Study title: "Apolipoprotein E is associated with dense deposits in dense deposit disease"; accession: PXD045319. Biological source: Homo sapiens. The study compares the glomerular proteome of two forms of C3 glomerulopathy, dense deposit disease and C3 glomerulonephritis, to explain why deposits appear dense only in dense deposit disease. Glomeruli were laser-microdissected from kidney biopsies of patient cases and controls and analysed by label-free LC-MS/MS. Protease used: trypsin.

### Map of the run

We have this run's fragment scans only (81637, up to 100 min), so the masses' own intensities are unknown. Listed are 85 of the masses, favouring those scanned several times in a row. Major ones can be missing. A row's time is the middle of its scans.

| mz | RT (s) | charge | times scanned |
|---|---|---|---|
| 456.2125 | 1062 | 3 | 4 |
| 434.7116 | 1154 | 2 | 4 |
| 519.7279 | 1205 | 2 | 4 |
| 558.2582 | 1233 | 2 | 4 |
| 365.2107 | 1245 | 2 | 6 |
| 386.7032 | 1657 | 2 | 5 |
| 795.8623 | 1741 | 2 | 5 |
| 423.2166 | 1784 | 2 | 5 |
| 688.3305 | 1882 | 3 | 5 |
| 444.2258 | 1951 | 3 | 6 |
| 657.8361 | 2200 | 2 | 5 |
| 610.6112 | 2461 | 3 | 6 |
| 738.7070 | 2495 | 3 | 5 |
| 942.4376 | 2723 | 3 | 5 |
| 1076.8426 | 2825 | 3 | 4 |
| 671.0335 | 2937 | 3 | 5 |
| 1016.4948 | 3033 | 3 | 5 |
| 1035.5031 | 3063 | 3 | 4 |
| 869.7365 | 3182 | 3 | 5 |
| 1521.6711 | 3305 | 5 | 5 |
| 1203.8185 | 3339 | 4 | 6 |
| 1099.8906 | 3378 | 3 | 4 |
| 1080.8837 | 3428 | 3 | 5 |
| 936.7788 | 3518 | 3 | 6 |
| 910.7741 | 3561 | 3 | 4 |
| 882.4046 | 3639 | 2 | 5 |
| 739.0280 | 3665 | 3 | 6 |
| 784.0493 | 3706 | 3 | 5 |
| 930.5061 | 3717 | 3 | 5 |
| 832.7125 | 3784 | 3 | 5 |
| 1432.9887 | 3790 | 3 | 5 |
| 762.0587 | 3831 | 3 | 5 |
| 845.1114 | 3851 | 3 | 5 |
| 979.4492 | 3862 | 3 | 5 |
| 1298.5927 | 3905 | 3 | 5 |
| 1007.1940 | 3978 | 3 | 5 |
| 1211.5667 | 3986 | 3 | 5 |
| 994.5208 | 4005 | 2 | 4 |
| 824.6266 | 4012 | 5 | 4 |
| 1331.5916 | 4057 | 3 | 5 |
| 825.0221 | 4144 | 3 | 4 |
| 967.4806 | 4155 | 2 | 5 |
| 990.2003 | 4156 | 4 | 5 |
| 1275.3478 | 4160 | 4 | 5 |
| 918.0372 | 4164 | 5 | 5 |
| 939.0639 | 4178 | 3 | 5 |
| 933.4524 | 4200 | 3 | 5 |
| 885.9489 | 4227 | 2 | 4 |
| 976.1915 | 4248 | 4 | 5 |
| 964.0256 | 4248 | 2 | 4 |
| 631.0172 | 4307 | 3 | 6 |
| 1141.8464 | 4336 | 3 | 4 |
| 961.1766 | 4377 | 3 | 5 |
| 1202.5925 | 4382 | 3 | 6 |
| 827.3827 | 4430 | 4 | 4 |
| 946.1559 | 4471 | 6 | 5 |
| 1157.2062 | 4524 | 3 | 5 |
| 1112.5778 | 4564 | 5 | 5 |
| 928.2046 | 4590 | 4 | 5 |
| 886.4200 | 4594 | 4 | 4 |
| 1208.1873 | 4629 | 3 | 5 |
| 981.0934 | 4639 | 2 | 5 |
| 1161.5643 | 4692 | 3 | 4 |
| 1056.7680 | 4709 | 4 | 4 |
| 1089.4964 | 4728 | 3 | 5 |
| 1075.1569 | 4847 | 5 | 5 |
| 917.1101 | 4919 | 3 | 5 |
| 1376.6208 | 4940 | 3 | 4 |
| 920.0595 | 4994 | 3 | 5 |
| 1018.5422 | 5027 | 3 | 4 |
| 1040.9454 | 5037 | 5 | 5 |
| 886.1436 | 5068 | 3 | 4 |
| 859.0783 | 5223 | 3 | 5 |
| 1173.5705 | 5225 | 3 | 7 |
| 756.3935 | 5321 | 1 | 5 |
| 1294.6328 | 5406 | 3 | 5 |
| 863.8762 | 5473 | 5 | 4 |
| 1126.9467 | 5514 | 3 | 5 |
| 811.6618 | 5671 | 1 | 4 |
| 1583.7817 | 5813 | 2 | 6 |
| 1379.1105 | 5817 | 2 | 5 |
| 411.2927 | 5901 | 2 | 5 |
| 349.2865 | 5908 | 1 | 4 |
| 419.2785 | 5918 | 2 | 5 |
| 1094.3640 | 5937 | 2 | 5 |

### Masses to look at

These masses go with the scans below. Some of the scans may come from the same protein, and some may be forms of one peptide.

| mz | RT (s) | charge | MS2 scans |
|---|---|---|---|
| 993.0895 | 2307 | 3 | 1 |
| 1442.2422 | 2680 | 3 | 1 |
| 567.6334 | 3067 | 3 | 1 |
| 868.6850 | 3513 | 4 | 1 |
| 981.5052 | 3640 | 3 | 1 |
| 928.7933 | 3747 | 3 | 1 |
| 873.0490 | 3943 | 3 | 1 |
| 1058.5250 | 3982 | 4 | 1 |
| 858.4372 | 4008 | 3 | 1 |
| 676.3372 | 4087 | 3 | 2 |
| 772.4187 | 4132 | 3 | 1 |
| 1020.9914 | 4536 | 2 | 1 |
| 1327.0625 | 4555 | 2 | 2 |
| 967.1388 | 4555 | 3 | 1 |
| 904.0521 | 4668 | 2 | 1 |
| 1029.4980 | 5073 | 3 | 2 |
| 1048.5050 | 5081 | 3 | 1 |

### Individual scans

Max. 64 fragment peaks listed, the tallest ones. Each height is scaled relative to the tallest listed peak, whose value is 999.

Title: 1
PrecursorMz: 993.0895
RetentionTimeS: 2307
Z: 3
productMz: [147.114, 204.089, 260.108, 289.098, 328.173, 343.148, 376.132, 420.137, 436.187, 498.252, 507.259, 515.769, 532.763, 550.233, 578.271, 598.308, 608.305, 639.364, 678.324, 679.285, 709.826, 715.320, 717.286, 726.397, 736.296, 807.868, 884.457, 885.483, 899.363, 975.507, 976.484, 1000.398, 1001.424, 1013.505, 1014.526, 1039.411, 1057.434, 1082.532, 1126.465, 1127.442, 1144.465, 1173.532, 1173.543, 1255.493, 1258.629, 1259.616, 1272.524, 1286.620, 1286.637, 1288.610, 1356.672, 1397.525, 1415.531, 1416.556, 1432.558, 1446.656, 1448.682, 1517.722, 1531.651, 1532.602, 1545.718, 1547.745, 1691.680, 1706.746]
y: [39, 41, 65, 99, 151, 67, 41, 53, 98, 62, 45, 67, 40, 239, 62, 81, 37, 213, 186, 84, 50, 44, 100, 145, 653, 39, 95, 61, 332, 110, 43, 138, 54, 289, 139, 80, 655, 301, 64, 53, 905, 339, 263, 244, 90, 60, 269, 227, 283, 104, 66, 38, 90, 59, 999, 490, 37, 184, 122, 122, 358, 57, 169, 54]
Peptide matches:
- NGRPTLSGTEC[Carbamidomethyl]LC[Carbamidomethyl]VC[Carbamidomethyl]QSGTYGENC[Carbamidomethyl]EK (confident)
Protein: Complement component C6 (C6, P13671)
Annotation: {"y1+": 147.114, "C[Carbamidomethyl]V internal": 260.108, "C[Carbamidomethyl]Q internal": 289.098, "b3+": 328.173, "C[Carbamidomethyl]QS internal": 376.132, "C[Carbamidomethyl]VC[Carbamidomethyl] internal": 420.137, "y3+": 436.187, "b10-H2O++": 498.252, "b10++": 507.259, "y4+": 550.233, "b11-H2O++": 578.271, "b6+": 639.364, "y5+": 679.285, "b13-NH3++": 715.320, "b7+": 726.397, "y6+": 736.296, "b9+": 884.457, "y7+": 899.363, "y8+": 1000.398, "b10+": 1013.505, "y9-H2O+": 1039.411, "y9+": 1057.434, "y10-H2O+": 1126.465, "y10-NH3+": 1127.442, "y10+": 1144.465, "b11+": 1173.532, "y11-NH3+": 1255.493, "a12+": 1258.629, "y11+": 1272.524, "b12+": 1286.620, "y12-NH3+": 1415.531, "y12+": 1432.558, "b13+": 1446.656, "a14+": 1517.722, "y13+": 1531.651, "b14+": 1545.718, "y14+": 1691.680}

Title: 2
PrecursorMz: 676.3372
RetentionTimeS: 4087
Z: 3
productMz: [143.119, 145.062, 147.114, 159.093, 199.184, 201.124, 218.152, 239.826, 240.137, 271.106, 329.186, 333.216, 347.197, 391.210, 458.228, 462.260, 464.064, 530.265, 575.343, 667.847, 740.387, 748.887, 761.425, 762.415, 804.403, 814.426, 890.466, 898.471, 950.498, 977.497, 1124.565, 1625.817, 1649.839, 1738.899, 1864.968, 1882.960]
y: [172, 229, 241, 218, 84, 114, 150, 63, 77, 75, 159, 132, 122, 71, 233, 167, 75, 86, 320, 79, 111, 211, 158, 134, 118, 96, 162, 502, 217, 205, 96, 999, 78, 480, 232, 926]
Peptide matches:
- GSSGLEEK[Methyl]TFSEWLESVK (likely)
- GSSGLEE[Methyl]KTFSEWLESVK (unlikely)
The doubt is over which residue is modified.
Protein: Complement component C6 (C6, P13671)
Annotation (top candidate): {"b2+": 145.062, "y1+": 147.114, "Imm-W": 159.093, "b4-H2O+": 271.106, "y3+": 333.216, "y4+": 462.260, "y5+": 575.343, "y12++": 748.887, "y6+": 761.425, "y13-H2O++": 804.403, "y7+": 890.466, "y15++": 898.471, "y8+": 977.497, "y9+": 1124.565, "y13+": 1625.817, "y14+": 1738.899, "y16+": 1882.960}

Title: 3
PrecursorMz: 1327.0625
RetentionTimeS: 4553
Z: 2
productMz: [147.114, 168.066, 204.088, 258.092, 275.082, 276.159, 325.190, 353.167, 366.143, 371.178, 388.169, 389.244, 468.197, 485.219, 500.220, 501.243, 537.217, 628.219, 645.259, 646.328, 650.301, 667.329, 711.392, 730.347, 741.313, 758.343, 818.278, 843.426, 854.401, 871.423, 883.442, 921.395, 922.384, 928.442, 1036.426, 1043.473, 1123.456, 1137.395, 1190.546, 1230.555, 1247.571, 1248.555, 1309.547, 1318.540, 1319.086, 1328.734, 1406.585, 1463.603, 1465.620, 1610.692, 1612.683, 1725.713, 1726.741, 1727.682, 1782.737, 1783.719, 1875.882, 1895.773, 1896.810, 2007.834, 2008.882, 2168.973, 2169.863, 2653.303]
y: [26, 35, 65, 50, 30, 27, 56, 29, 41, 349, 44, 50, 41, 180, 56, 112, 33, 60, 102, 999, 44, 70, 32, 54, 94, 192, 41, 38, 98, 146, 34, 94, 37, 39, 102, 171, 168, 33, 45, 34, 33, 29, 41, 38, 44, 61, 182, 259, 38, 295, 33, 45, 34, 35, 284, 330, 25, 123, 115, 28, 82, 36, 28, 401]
Peptide matches:
- C[Carbamidomethyl]PINC[Carbamidomethyl]LLGDFGPWSDC[Carbamidomethyl]DPC[Carbamidomethyl]IEK (confident)
Protein: Complement component C6 (C6, P13671)
Annotation: {"y1+": 147.114, "b2+": 258.092, "NC[Carbamidomethyl] internal": 275.082, "y2+": 276.159, "PIN internal": 325.190, "b3-H2O+": 353.167, "b3+": 371.178, "INC[Carbamidomethyl] internal": 388.169, "y3+": 389.244, "b4-NH3+": 468.197, "b4+": 485.219, "PC[Carbamidomethyl]IE internal": 500.220, "b5-NH3+": 628.219, "b5+": 645.259, "y5+": 646.328, "PINC[Carbamidomethyl]LL internal": 711.392, "a6+": 730.347, "b6-NH3+": 741.313, "b6+": 758.343, "a7+": 843.426, "b7-NH3+": 854.401, "b7+": 871.423, "y7+": 921.395, "b8+": 928.442, "y8+": 1036.426, "b9+": 1043.473, "y9+": 1123.456, "b10+": 1190.546, "b11-NH3+": 1230.555, "b11+": 1247.571, "y10+": 1309.547, "precursor-NH3++": 1318.540, "y11+": 1406.585, "y12+": 1463.603, "y13+": 1610.692, "y14+": 1725.713, "y15+": 1782.737, "y16+": 1895.773, "b17+": 2007.834, "y17+": 2008.882, "y18+": 2168.973}

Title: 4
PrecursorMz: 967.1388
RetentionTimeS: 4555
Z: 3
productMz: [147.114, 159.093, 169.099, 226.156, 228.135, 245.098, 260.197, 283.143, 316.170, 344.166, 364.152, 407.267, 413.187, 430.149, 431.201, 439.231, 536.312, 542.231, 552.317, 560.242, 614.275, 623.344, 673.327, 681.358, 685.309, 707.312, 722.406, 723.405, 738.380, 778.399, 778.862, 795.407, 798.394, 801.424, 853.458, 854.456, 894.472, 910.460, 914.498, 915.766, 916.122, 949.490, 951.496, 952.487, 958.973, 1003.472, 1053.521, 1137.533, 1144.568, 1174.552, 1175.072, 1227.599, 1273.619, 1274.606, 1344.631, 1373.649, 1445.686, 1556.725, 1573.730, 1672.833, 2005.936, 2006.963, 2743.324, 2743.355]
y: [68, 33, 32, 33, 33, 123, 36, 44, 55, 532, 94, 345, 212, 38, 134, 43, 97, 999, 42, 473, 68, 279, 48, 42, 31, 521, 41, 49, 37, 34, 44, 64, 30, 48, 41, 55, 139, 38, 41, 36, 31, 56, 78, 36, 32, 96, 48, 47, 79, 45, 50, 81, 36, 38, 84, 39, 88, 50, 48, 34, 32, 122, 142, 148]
Peptide matches:
- [Carbamidomethyl]-VPANLENVGFEVQTAEDDLKTDFYK (probable)
Protein: Complement component C6 (C6, P13671)
Annotation: {"y1+": 147.114, "a2+": 226.156, "PAN internal": 283.143, "TDF internal": 364.152, "b4+": 439.231, "b5+": 552.317, "y5+": 673.327, "b6+": 681.358, "y13-NH3++": 778.862, "b7+": 795.407, "y6+": 801.424, "b8+": 894.472, "y7+": 914.498, "b9+": 951.496, "y17++": 1003.472, "y9+": 1144.568, "y20++": 1174.552, "b11+": 1227.599, "y10+": 1273.619, "y11+": 1344.631, "y12+": 1445.686, "y13-NH3+": 1556.725, "y13+": 1573.730, "y14+": 1672.833, "y17+": 2005.936, "y24+": 2743.324}

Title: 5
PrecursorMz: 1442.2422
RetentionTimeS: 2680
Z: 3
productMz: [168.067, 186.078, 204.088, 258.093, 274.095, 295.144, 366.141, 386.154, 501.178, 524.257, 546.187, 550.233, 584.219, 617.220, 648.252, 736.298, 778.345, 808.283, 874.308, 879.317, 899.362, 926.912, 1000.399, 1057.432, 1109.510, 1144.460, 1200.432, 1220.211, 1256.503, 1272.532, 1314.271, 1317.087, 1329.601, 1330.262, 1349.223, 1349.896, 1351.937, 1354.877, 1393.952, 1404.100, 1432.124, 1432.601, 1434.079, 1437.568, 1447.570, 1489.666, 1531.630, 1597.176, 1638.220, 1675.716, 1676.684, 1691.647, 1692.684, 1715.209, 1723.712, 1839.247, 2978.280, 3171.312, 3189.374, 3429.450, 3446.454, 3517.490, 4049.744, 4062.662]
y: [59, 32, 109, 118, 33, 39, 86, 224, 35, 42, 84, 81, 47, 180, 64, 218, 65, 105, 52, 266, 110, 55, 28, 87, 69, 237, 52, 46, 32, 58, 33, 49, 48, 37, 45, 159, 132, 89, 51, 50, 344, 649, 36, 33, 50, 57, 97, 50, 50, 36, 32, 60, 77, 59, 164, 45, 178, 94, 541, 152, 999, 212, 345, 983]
Peptide matches:
- FDPC[Carbamidomethyl]QC[Carbamidomethyl]APC[Carbamidomethyl]PNN[Deamidated]GRPTLSGTEC[Carbamidomethyl]LC[Carbamidomethyl]VC[Carbamidomethyl]QSGTYGENC[Carbamidomethyl]EK (possible)
Protein: Complement component C6 (C6, P13671), if the peptide is right
Annotation: {"PC[Carbamidomethyl] internal": 258.093, "PC[Carbamidomethyl]Q internal": 386.154, "DPC[Carbamidomethyl]Q internal": 501.178, "PC[Carbamidomethyl]QC[Carbamidomethyl] internal": 546.187, "y4+": 550.233, "PC[Carbamidomethyl]PNN[Deamidated] internal": 584.219, "PC[Carbamidomethyl]QC[Carbamidomethyl]A internal": 617.220, "b5+": 648.252, "y6+": 736.298, "b6+": 808.283, "b7+": 879.317, "y7+": 899.362, "y8+": 1000.399, "y9+": 1057.432, "y10+": 1144.460, "y11+": 1272.532, "y25++": 1432.124, "y13+": 1531.630, "y14+": 1691.647, "y30-NH3++": 1715.209, "y30++": 1723.712, "y32++": 1839.247, "y26+": 2978.280, "y28-H2O+": 3171.312, "y28+": 3189.374, "y30-NH3+": 3429.450, "y30+": 3446.454, "y31+": 3517.490, "y35+": 4062.662}

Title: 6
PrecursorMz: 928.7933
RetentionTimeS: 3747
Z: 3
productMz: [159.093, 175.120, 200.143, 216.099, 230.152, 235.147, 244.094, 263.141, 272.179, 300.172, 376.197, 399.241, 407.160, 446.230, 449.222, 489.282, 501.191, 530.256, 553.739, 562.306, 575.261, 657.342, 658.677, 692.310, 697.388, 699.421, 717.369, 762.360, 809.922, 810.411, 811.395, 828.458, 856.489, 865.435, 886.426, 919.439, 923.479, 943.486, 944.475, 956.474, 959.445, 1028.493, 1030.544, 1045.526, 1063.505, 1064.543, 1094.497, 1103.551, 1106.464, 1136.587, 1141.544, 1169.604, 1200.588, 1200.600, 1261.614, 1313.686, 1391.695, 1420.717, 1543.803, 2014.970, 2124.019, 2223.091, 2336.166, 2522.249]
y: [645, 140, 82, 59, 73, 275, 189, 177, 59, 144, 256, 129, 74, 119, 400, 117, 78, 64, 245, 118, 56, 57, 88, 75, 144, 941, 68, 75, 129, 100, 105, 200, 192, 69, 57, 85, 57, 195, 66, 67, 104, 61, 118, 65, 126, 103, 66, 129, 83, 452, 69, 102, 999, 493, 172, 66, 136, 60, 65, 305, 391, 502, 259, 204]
Peptide matches:
- YVWLVYEQDRPLKC[Trioxidation]DEPILSNR (probable)
Protein: Phosphatidylethanolamine-binding protein 1 (PEBP1, P30086)
Annotation: {"Imm-W": 159.093, "y1+": 175.120, "QD-CO internal": 216.099, "a2+": 235.147, "QD internal": 244.094, "b2+": 263.141, "WL-CO internal": 272.179, "WL internal": 300.172, "y3+": 376.197, "VWL internal": 399.241, "b3+": 449.222, "y4+": 489.282, "b4+": 562.306, "y6+": 699.421, "y7+": 828.458, "y8+": 943.486, "y9+": 1094.497, "y17+": 2124.019, "y18+": 2223.091, "y19+": 2336.166, "y20+": 2522.249}

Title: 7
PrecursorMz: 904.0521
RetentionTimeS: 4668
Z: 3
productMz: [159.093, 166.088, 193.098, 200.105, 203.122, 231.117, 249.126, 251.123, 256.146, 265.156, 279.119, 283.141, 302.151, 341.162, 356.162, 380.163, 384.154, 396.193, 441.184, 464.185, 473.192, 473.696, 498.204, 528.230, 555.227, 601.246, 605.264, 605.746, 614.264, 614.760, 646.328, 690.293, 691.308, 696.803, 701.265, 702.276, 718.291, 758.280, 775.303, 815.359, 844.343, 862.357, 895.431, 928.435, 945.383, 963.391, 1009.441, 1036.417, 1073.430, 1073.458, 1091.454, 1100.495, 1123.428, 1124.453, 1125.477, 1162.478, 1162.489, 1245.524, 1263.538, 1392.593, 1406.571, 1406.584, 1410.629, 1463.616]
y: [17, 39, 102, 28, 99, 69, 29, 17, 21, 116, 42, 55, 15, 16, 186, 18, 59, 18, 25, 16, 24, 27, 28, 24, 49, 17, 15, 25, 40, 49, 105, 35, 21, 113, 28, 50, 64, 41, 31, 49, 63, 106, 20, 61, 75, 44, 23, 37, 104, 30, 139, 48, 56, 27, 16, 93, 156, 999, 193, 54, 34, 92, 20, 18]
Peptide matches:
- [Carbamidomethyl]-C[Carbamidomethyl]PINC[Carbamidomethyl]LLGDFGPWSDC[Carbamidomethyl]DPC[Carbamidomethyl]IEK (possible)
Protein: Complement component C6 (C6, P13671), if the peptide is right
Annotation: {"Imm-W": 159.093, "y5+": 646.328, "b5+": 702.276, "b6+": 815.359, "b7+": 928.435, "y8+": 1036.417, "b9+": 1100.495, "y11+": 1406.571, "y12+": 1463.616}

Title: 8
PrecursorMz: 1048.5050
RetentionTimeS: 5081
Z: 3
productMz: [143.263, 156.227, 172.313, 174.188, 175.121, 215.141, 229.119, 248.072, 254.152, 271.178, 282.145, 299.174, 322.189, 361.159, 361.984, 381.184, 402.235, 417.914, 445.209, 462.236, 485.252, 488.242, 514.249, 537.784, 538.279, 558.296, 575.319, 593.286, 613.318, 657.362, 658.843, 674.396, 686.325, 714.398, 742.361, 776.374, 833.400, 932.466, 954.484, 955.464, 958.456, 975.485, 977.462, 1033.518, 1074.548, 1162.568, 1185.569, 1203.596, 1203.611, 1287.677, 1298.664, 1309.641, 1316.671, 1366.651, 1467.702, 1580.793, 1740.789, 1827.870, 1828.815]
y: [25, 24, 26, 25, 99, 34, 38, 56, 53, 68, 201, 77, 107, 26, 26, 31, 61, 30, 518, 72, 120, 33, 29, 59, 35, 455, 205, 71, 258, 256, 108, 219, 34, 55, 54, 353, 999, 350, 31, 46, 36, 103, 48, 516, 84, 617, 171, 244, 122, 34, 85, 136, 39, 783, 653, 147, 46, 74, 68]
Peptide matches: no confident match

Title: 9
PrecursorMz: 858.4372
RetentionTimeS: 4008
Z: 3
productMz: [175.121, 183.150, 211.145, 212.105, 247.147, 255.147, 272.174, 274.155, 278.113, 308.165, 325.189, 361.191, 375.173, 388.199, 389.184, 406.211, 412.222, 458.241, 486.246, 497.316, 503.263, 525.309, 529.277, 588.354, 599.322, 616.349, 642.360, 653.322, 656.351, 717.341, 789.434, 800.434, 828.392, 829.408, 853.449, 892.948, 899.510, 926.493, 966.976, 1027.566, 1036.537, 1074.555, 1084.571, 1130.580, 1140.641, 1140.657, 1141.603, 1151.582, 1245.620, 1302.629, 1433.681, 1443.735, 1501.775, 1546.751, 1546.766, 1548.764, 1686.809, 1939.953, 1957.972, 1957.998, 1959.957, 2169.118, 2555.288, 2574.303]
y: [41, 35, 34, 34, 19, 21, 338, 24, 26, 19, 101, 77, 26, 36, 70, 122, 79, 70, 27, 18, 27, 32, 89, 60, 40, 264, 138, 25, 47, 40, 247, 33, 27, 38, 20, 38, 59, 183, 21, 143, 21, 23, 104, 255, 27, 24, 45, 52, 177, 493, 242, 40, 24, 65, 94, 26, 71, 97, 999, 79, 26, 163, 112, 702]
Peptide matches:
- KYNPIPSVQLMGN[Deamidated]GFHFLAGEPR (confident)
Protein: Complement component C6 (C6, P13671)
Annotation: {"y1+": 175.121, "PI-CO internal": 183.150, "PI internal": 211.145, "NP internal": 212.105, "y2-NH3+": 255.147, "y2+": 272.174, "b2-H2O+": 274.155, "YN internal": 278.113, "NPI internal": 325.189, "b3-H2O+": 388.199, "b3-NH3+": 389.184, "b3+": 406.211, "PSVQ internal": 412.222, "y4+": 458.241, "b4-NH3+": 486.246, "b4+": 503.263, "PSVQL internal": 525.309, "y5+": 529.277, "a5+": 588.354, "b5-NH3+": 599.322, "b5+": 616.349, "y6+": 642.360, "b12-NH3++": 656.351, "y13++": 717.341, "y7+": 789.434, "b7+": 800.434, "y15-NH3++": 829.408, "b16++": 892.948, "b8+": 899.510, "y8+": 926.493, "b9+": 1027.566, "y20++": 1084.571, "y10+": 1130.580, "b10+": 1140.641, "b21++": 1151.582, "y11+": 1245.620, "y12+": 1302.629, "y13+": 1433.681, "b13+": 1443.735, "y14+": 1546.751, "y18-H2O+": 1939.953, "y18+": 1957.972}

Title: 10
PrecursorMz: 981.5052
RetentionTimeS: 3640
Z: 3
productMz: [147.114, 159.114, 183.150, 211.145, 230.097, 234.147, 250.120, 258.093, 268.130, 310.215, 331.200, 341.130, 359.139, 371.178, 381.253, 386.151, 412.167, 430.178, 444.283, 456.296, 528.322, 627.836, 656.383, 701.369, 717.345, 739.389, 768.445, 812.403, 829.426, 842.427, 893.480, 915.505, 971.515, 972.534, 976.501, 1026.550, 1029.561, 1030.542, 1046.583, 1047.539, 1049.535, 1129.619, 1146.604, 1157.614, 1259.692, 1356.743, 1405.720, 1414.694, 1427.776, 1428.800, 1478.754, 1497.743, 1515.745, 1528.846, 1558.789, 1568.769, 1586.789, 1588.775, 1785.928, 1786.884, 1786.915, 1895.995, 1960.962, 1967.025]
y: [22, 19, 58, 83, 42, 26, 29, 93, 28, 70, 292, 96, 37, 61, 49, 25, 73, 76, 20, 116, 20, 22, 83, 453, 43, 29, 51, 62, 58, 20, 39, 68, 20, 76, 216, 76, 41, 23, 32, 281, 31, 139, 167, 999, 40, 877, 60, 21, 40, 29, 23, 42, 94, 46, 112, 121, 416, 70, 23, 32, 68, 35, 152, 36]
Peptide matches:
- SVLRPSQFGGQPC[Carbamidomethyl]TAPLVAFQPC[Carbamidomethyl]IPSK (confident)
Protein: Complement component C6 (C6, P13671)
Annotation: {"y1+": 147.114, "a2+": 159.114, "PL-CO internal": 183.150, "PL internal": 211.145, "PC[Carbamidomethyl]-CO internal": 230.097, "y2+": 234.147, "PC[Carbamidomethyl] internal": 258.093, "PLV internal": 310.215, "y3+": 331.200, "PC[Carbamidomethyl]T-H2O internal": 341.130, "PC[Carbamidomethyl]T internal": 359.139, "PC[Carbamidomethyl]I internal": 371.178, "APLV internal": 381.253, "QPC[Carbamidomethyl] internal": 386.151, "PC[Carbamidomethyl]TA internal": 430.178, "y4+": 444.283, "b4+": 456.296, "PLVAF internal": 528.322, "b12++": 627.836, "PLVAFQ internal": 656.383, "y6+": 701.369, "b7+": 768.445, "y7-NH3+": 812.403, "y7+": 829.426, "b16++": 842.427, "b8+": 915.505, "b9+": 972.534, "y8+": 976.501, "b10+": 1029.561, "y9+": 1047.539, "a11+": 1129.619, "y10+": 1146.604, "b11+": 1157.614, "y11+": 1259.692, "y12+": 1356.743, "b13+": 1414.694, "y13+": 1427.776, "b14-H2O+": 1497.743, "b14+": 1515.745, "y14+": 1528.846, "a15+": 1558.789, "b15-H2O+": 1568.769, "b15+": 1586.789, "y16+": 1785.928, "b18+": 1895.995, "b19+": 1967.025}

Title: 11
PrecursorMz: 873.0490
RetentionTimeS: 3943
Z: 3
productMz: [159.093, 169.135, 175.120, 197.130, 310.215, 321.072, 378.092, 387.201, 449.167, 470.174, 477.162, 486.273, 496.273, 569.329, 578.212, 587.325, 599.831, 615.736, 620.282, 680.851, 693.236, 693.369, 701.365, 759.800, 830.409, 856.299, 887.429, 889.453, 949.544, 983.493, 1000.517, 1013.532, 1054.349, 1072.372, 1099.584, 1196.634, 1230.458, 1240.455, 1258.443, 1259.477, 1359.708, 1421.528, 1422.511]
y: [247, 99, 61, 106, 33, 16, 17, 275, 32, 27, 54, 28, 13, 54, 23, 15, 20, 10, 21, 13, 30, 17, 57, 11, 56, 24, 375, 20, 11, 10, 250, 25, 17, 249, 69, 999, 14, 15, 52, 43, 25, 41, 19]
Peptide matches:
- C[Carbamidomethyl]C[Carbamidomethyl]GVTDYTDWYPVLGENTVPDR (confident)
Protein: Tetraspanin-9 (TSPAN9, O75954)
Annotation: {"Imm-W": 159.093, "PV-CO internal": 169.135, "y1+": 175.120, "PV internal": 197.130, "PVL internal": 310.215, "b2+": 321.072, "b3+": 378.092, "y3+": 387.201, "a4+": 449.167, "b4+": 477.162, "y4+": 486.273, "b5+": 578.212, "y5+": 587.325, "b6+": 693.236, "y6+": 701.365, "y7+": 830.409, "b7+": 856.299, "y8+": 887.429, "y9-NH3+": 983.493, "y9+": 1000.517, "b9+": 1072.372, "y10+": 1099.584, "y11+": 1196.634, "a10+": 1230.458, "b10-H2O+": 1240.455, "b10+": 1258.443, "y12+": 1359.708, "b11+": 1421.528}

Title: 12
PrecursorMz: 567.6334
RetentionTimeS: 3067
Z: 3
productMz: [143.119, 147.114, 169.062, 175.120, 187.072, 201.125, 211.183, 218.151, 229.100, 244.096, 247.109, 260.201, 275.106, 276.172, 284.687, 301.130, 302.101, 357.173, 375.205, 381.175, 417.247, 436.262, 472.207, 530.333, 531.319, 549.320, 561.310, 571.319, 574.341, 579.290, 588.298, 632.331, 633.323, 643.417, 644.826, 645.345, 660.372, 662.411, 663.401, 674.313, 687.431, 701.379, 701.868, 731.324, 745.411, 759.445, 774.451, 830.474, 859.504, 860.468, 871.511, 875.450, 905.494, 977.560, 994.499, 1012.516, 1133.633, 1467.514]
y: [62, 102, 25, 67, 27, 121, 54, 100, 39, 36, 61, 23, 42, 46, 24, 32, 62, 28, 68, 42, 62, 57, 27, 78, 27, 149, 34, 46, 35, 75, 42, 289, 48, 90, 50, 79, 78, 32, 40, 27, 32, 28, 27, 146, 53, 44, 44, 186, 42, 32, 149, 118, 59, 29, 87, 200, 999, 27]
Peptide matches:
- EGLLLYHTEN[Deamidated]NVGLK (possible)
- EGLLLYHTENN[Deamidated]VGLK (unlikely)
The doubt is over which residue is modified.
Protein: Tetraspanin-9 (TSPAN9, O75954)
Annotation (top candidate): {"y1+": 147.114, "b2-H2O+": 169.062, "b2+": 187.072, "y2+": 260.201, "y5+": 530.333, "y10-H2O++": 579.290, "y10++": 588.298, "y11++": 644.826, "y6+": 645.345, "y12++": 701.379, "y8+": 875.450, "y9-H2O+": 994.499, "y9+": 1012.516}

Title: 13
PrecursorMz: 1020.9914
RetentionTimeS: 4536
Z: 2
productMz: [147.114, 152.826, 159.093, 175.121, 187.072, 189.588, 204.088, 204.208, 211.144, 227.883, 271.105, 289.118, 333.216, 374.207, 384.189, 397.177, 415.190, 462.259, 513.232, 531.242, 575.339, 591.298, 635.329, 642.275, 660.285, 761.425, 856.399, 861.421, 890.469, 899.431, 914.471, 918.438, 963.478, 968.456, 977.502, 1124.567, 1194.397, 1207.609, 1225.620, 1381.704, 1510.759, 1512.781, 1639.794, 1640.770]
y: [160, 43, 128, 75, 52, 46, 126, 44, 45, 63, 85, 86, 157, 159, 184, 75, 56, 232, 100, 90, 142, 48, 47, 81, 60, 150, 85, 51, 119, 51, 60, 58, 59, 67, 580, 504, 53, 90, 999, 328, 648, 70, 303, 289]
Peptide matches:
- GSSGLEEK[Formyl]TFSEWLESVK (probable)
Protein: Complement component C6 (C6, P13671)
Annotation: {"y1+": 147.114, "Imm-W": 159.093, "b4-H2O+": 271.105, "b4+": 289.118, "y3+": 333.216, "b5-H2O+": 384.189, "y4+": 462.259, "b6-H2O+": 513.232, "b6+": 531.242, "y5+": 575.339, "b7-H2O+": 642.275, "b7+": 660.285, "y6+": 761.425, "y7+": 890.469, "b9-H2O+": 899.431, "y8+": 977.502, "y9+": 1124.567, "y10-H2O+": 1207.609, "y10+": 1225.620, "y11+": 1381.704, "y12+": 1510.759, "y13+": 1639.794}

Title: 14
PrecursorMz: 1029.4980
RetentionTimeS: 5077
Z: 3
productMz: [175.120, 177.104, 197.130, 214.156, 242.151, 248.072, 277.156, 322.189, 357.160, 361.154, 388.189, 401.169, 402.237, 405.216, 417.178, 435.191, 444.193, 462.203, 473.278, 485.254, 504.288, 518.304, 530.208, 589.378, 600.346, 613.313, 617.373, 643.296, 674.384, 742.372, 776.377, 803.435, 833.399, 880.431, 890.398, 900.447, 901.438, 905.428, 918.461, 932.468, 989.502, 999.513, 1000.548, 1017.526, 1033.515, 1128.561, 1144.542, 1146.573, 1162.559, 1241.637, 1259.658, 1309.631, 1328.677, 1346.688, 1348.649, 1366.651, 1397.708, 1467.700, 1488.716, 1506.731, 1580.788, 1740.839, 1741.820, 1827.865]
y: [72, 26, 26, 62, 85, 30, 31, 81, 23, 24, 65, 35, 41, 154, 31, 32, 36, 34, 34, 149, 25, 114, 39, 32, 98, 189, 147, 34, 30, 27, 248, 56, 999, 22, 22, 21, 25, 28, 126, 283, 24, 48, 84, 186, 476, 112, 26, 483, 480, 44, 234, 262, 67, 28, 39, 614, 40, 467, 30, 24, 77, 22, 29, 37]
Peptide matches:
- QLYLVGEDVEISC[Carbamidomethyl]LTGFETVGYQYFR (confident)
Protein: Complement component C6 (C6, P13671)
Annotation: {"y1+": 175.120, "a2+": 214.156, "b2+": 242.151, "SC[Carbamidomethyl] internal": 248.072, "LY internal": 277.156, "y2+": 322.189, "ISC[Carbamidomethyl] internal": 361.154, "b3-NH3+": 388.189, "VGED internal": 401.169, "b3+": 405.216, "TGFE internal": 435.191, "SC[Carbamidomethyl]LT internal": 462.203, "y3+": 485.254, "b4+": 518.304, "a5+": 589.378, "b5-NH3+": 600.346, "y4+": 613.313, "b5+": 617.373, "y5+": 776.377, "b7+": 803.435, "y6+": 833.399, "b8-H2O+": 900.447, "b8-NH3+": 901.438, "y15-H2O++": 905.428, "b8+": 918.461, "y7+": 932.468, "b9-H2O+": 999.513, "b9+": 1017.526, "y8+": 1033.515, "b10-H2O+": 1128.561, "y9-H2O+": 1144.542, "b10+": 1146.573, "y9+": 1162.559, "b11-H2O+": 1241.637, "b11+": 1259.658, "y10+": 1309.631, "b12-H2O+": 1328.677, "b12+": 1346.688, "y11-H2O+": 1348.649, "y11+": 1366.651, "y12+": 1467.700, "b13-H2O+": 1488.716, "b13+": 1506.731, "y13+": 1580.788}

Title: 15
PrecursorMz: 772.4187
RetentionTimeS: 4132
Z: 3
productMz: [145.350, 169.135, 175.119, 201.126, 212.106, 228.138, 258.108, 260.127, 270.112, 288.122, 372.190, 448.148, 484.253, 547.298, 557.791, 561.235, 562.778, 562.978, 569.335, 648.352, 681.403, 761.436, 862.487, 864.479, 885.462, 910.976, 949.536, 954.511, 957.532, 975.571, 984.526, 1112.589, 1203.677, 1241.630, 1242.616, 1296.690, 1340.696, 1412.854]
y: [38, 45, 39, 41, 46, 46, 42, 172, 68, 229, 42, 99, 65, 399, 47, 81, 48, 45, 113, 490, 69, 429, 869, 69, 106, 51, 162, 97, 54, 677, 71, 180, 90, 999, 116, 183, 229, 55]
Peptide matches:
- [Carbamidomethyl]-TEC[Carbamidomethyl]IKPVVQEVLTITPFQR (likely)
- TE[Carbamidomethyl]C[Carbamidomethyl]IKPVVQEVLTITPFQR (unlikely)
The doubt is over which residue is modified.
Protein: Complement component C6 (C6, P13671), if the peptide is right
Annotation (top candidate): {"y1+": 175.119, "VQ internal": 228.138, "QE internal": 258.108, "a2+": 260.127, "b2-H2O+": 270.112, "b2+": 288.122, "b3+": 448.148, "b8-NH3++": 484.253, "y4+": 547.298, "b4+": 561.235, "y5+": 648.352, "y6+": 761.436, "y7+": 862.487, "b7+": 885.462, "y8+": 975.571, "b8+": 984.526, "b9+": 1112.589, "y10+": 1203.677, "b10+": 1241.630, "b11+": 1340.696}

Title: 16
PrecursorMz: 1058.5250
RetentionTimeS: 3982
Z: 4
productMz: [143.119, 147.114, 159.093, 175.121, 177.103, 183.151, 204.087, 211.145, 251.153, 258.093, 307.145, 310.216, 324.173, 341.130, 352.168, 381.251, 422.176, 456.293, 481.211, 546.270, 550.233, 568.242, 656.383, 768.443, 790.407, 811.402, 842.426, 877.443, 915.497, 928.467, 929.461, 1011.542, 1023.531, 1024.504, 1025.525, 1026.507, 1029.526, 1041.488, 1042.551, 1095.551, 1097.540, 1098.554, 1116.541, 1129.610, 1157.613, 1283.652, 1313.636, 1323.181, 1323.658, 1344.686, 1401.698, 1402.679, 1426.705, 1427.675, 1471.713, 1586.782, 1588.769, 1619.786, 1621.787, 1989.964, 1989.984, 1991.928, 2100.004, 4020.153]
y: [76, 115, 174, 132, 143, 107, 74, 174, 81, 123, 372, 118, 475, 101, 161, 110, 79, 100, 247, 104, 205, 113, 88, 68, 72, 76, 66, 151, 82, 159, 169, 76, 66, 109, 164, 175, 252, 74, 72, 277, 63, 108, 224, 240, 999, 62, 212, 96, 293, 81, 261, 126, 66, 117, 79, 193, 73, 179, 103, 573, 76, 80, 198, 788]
Peptide matches:
- SVLRPSQFGGQPC[Carbamidomethyl]TAPLVAFQPC[Carbamidomethyl]IPSK[Acetyl]LC[Carbamidomethyl]KIEEADC[Carbamidomethyl]K (unlikely)
- SVLRPSQFGGQPC[Carbamidomethyl]TAPLVAFQPC[Carbamidomethyl]IPSKLC[Carbamidomethyl]K[Acetyl]IEEADC[Carbamidomethyl]K (unlikely)
The doubt is over which residue is modified.
Protein: Complement component C6 (C6, P13671), if the peptide is right
Annotation (top candidate): {"Imm-K(ac)": 143.119, "y1+": 147.114, "y2+": 307.145, "PLV internal": 310.216, "APLV internal": 381.251, "y3+": 422.176, "b4+": 456.293, "y9-NH3++": 568.242, "PLVAFQ internal": 656.383, "b7+": 768.443, "b16++": 842.426, "b8+": 915.497, "b10-H2O+": 1011.542, "y26+++": 1025.525, "b11+": 1157.613, "y22++": 1323.181, "b15+": 1586.782, "y13+": 1619.786, "y28-NH3++": 1621.787, "y16+": 1989.964, "y17-H2O+": 2100.004}

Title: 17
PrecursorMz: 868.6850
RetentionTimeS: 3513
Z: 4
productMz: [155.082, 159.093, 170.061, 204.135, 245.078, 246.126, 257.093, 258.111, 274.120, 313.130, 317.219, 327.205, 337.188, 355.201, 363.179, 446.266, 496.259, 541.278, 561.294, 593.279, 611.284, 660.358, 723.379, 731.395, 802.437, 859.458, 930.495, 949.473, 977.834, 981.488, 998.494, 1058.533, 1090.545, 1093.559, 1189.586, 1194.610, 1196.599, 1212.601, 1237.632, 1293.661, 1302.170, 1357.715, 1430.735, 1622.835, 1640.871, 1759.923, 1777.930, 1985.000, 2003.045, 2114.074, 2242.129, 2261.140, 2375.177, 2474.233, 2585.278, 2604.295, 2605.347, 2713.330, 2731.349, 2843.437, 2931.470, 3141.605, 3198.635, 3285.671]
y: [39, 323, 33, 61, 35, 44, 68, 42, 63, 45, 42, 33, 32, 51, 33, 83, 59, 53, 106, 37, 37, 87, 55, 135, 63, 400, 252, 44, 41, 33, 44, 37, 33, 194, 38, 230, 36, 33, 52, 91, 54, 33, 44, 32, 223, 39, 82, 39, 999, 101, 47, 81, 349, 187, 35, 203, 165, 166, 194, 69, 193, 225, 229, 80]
Peptide matches:
- WSGPLSLQEVDEQPQHPLHVTYAGAAVDELGK (confident)
Protein: Phosphatidylethanolamine-binding protein 1 (PEBP1, P30086)
Annotation: {"GP internal": 155.082, "Imm-W": 159.093, "y2+": 204.135, "DE internal": 245.078, "a2+": 246.126, "QE internal": 258.111, "b2+": 274.120, "b3-H2O+": 313.130, "y3+": 317.219, "SGPL internal": 355.201, "PQH internal": 363.179, "y4+": 446.266, "b5+": 541.278, "y5+": 561.294, "y6+": 660.358, "b7-H2O+": 723.379, "y7+": 731.395, "y8+": 802.437, "y9+": 859.458, "y10+": 930.495, "y27+++": 977.834, "b9-NH3+": 981.488, "b9+": 998.494, "y11+": 1093.559, "y12+": 1194.610, "b11+": 1212.601, "y23++": 1237.632, "y13+": 1293.661, "y14+": 1430.735, "y16+": 1640.871, "y17-H2O+": 1759.923, "y17+": 1777.930, "y19+": 2003.045, "y20-NH3+": 2114.074, "y21-H2O+": 2242.129, "b20-NH3+": 2261.140, "y22+": 2375.177, "y23+": 2474.233, "y24-H2O+": 2585.278, "y25-H2O+": 2713.330, "y25+": 2731.349, "y27+": 2931.470, "y29+": 3141.605, "y30+": 3198.635, "y31+": 3285.671}

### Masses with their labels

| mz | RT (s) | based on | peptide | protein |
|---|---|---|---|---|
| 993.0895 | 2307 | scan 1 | NGRPTLSGTEC[Carbamidomethyl]LC[Carbamidomethyl]VC[Carbamidomethyl]QSGTYGENC[Carbamidomethyl]EK | C6 |
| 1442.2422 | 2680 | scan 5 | FDPC[Carbamidomethyl]QC[Carbamidomethyl]APC[Carbamidomethyl]PNN[Deamidated]GRPTLSGTEC[Carbamidomethyl]LC[Carbamidomethyl]VC[Carbamidomethyl]QSGTYGENC[Carbamidomethyl]EK (only a guess) | C6, if the peptide is right |
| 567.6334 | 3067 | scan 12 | EGLLLYHTEN[Deamidated]NVGLK (site uncertain) | TSPAN9 |
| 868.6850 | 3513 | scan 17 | WSGPLSLQEVDEQPQHPLHVTYAGAAVDELGK | PEBP1 |
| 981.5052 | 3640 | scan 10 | SVLRPSQFGGQPC[Carbamidomethyl]TAPLVAFQPC[Carbamidomethyl]IPSK | C6 |
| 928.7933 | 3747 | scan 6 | YVWLVYEQDRPLKC[Trioxidation]DEPILSNR | PEBP1 |
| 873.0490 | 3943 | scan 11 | C[Carbamidomethyl]C[Carbamidomethyl]GVTDYTDWYPVLGENTVPDR | TSPAN9 |
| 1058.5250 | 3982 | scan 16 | SVLRPSQFGGQPC[Carbamidomethyl]TAPLVAFQPC[Carbamidomethyl]IPSK[Acetyl]LC[Carbamidomethyl]KIEEADC[Carbamidomethyl]K (only a guess) | C6, if the peptide is right |
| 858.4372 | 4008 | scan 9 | KYNPIPSVQLMGN[Deamidated]GFHFLAGEPR | C6 |
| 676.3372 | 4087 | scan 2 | GSSGLEEK[Methyl]TFSEWLESVK (site uncertain) | C6 |
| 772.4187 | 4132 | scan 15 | [Carbamidomethyl]-TEC[Carbamidomethyl]IKPVVQEVLTITPFQR (uncertain) | C6, if the peptide is right |
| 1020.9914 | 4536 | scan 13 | GSSGLEEK[Formyl]TFSEWLESVK | C6 |
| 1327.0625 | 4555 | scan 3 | C[Carbamidomethyl]PINC[Carbamidomethyl]LLGDFGPWSDC[Carbamidomethyl]DPC[Carbamidomethyl]IEK | C6 |
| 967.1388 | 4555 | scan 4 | [Carbamidomethyl]-VPANLENVGFEVQTAEDDLKTDFYK | C6 |
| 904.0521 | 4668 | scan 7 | [Carbamidomethyl]-C[Carbamidomethyl]PINC[Carbamidomethyl]LLGDFGPWSDC[Carbamidomethyl]DPC[Carbamidomethyl]IEK (only a guess) | C6, if the peptide is right |
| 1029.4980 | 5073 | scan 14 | QLYLVGEDVEISC[Carbamidomethyl]LTGFETVGYQYFR | C6 |
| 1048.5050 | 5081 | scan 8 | unlabelled | - |

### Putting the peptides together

- Scans 1, 2, 3, 4, 9, 10, 13 and 14: 7 peptides of Complement component C6 (C6, P13671). These scans cover residues 78-99, 105-131, 183-205, 232-256, 460-477, 529-554 and 660-685 of its 934 residues. Scans 5, 7, 15 and 16 may belong here too.
- Scans 6 and 17: 2 peptides of Phosphatidylethanolamine-binding protein 1 (PEBP1, P30086). These scans cover residues 8-39 and 120-141 of its 187 residues.
- Scans 11 and 12: 2 peptides of Tetraspanin-9 (TSPAN9, O75954). These scans cover residues 121-135 and 147-168 of its 239 residues.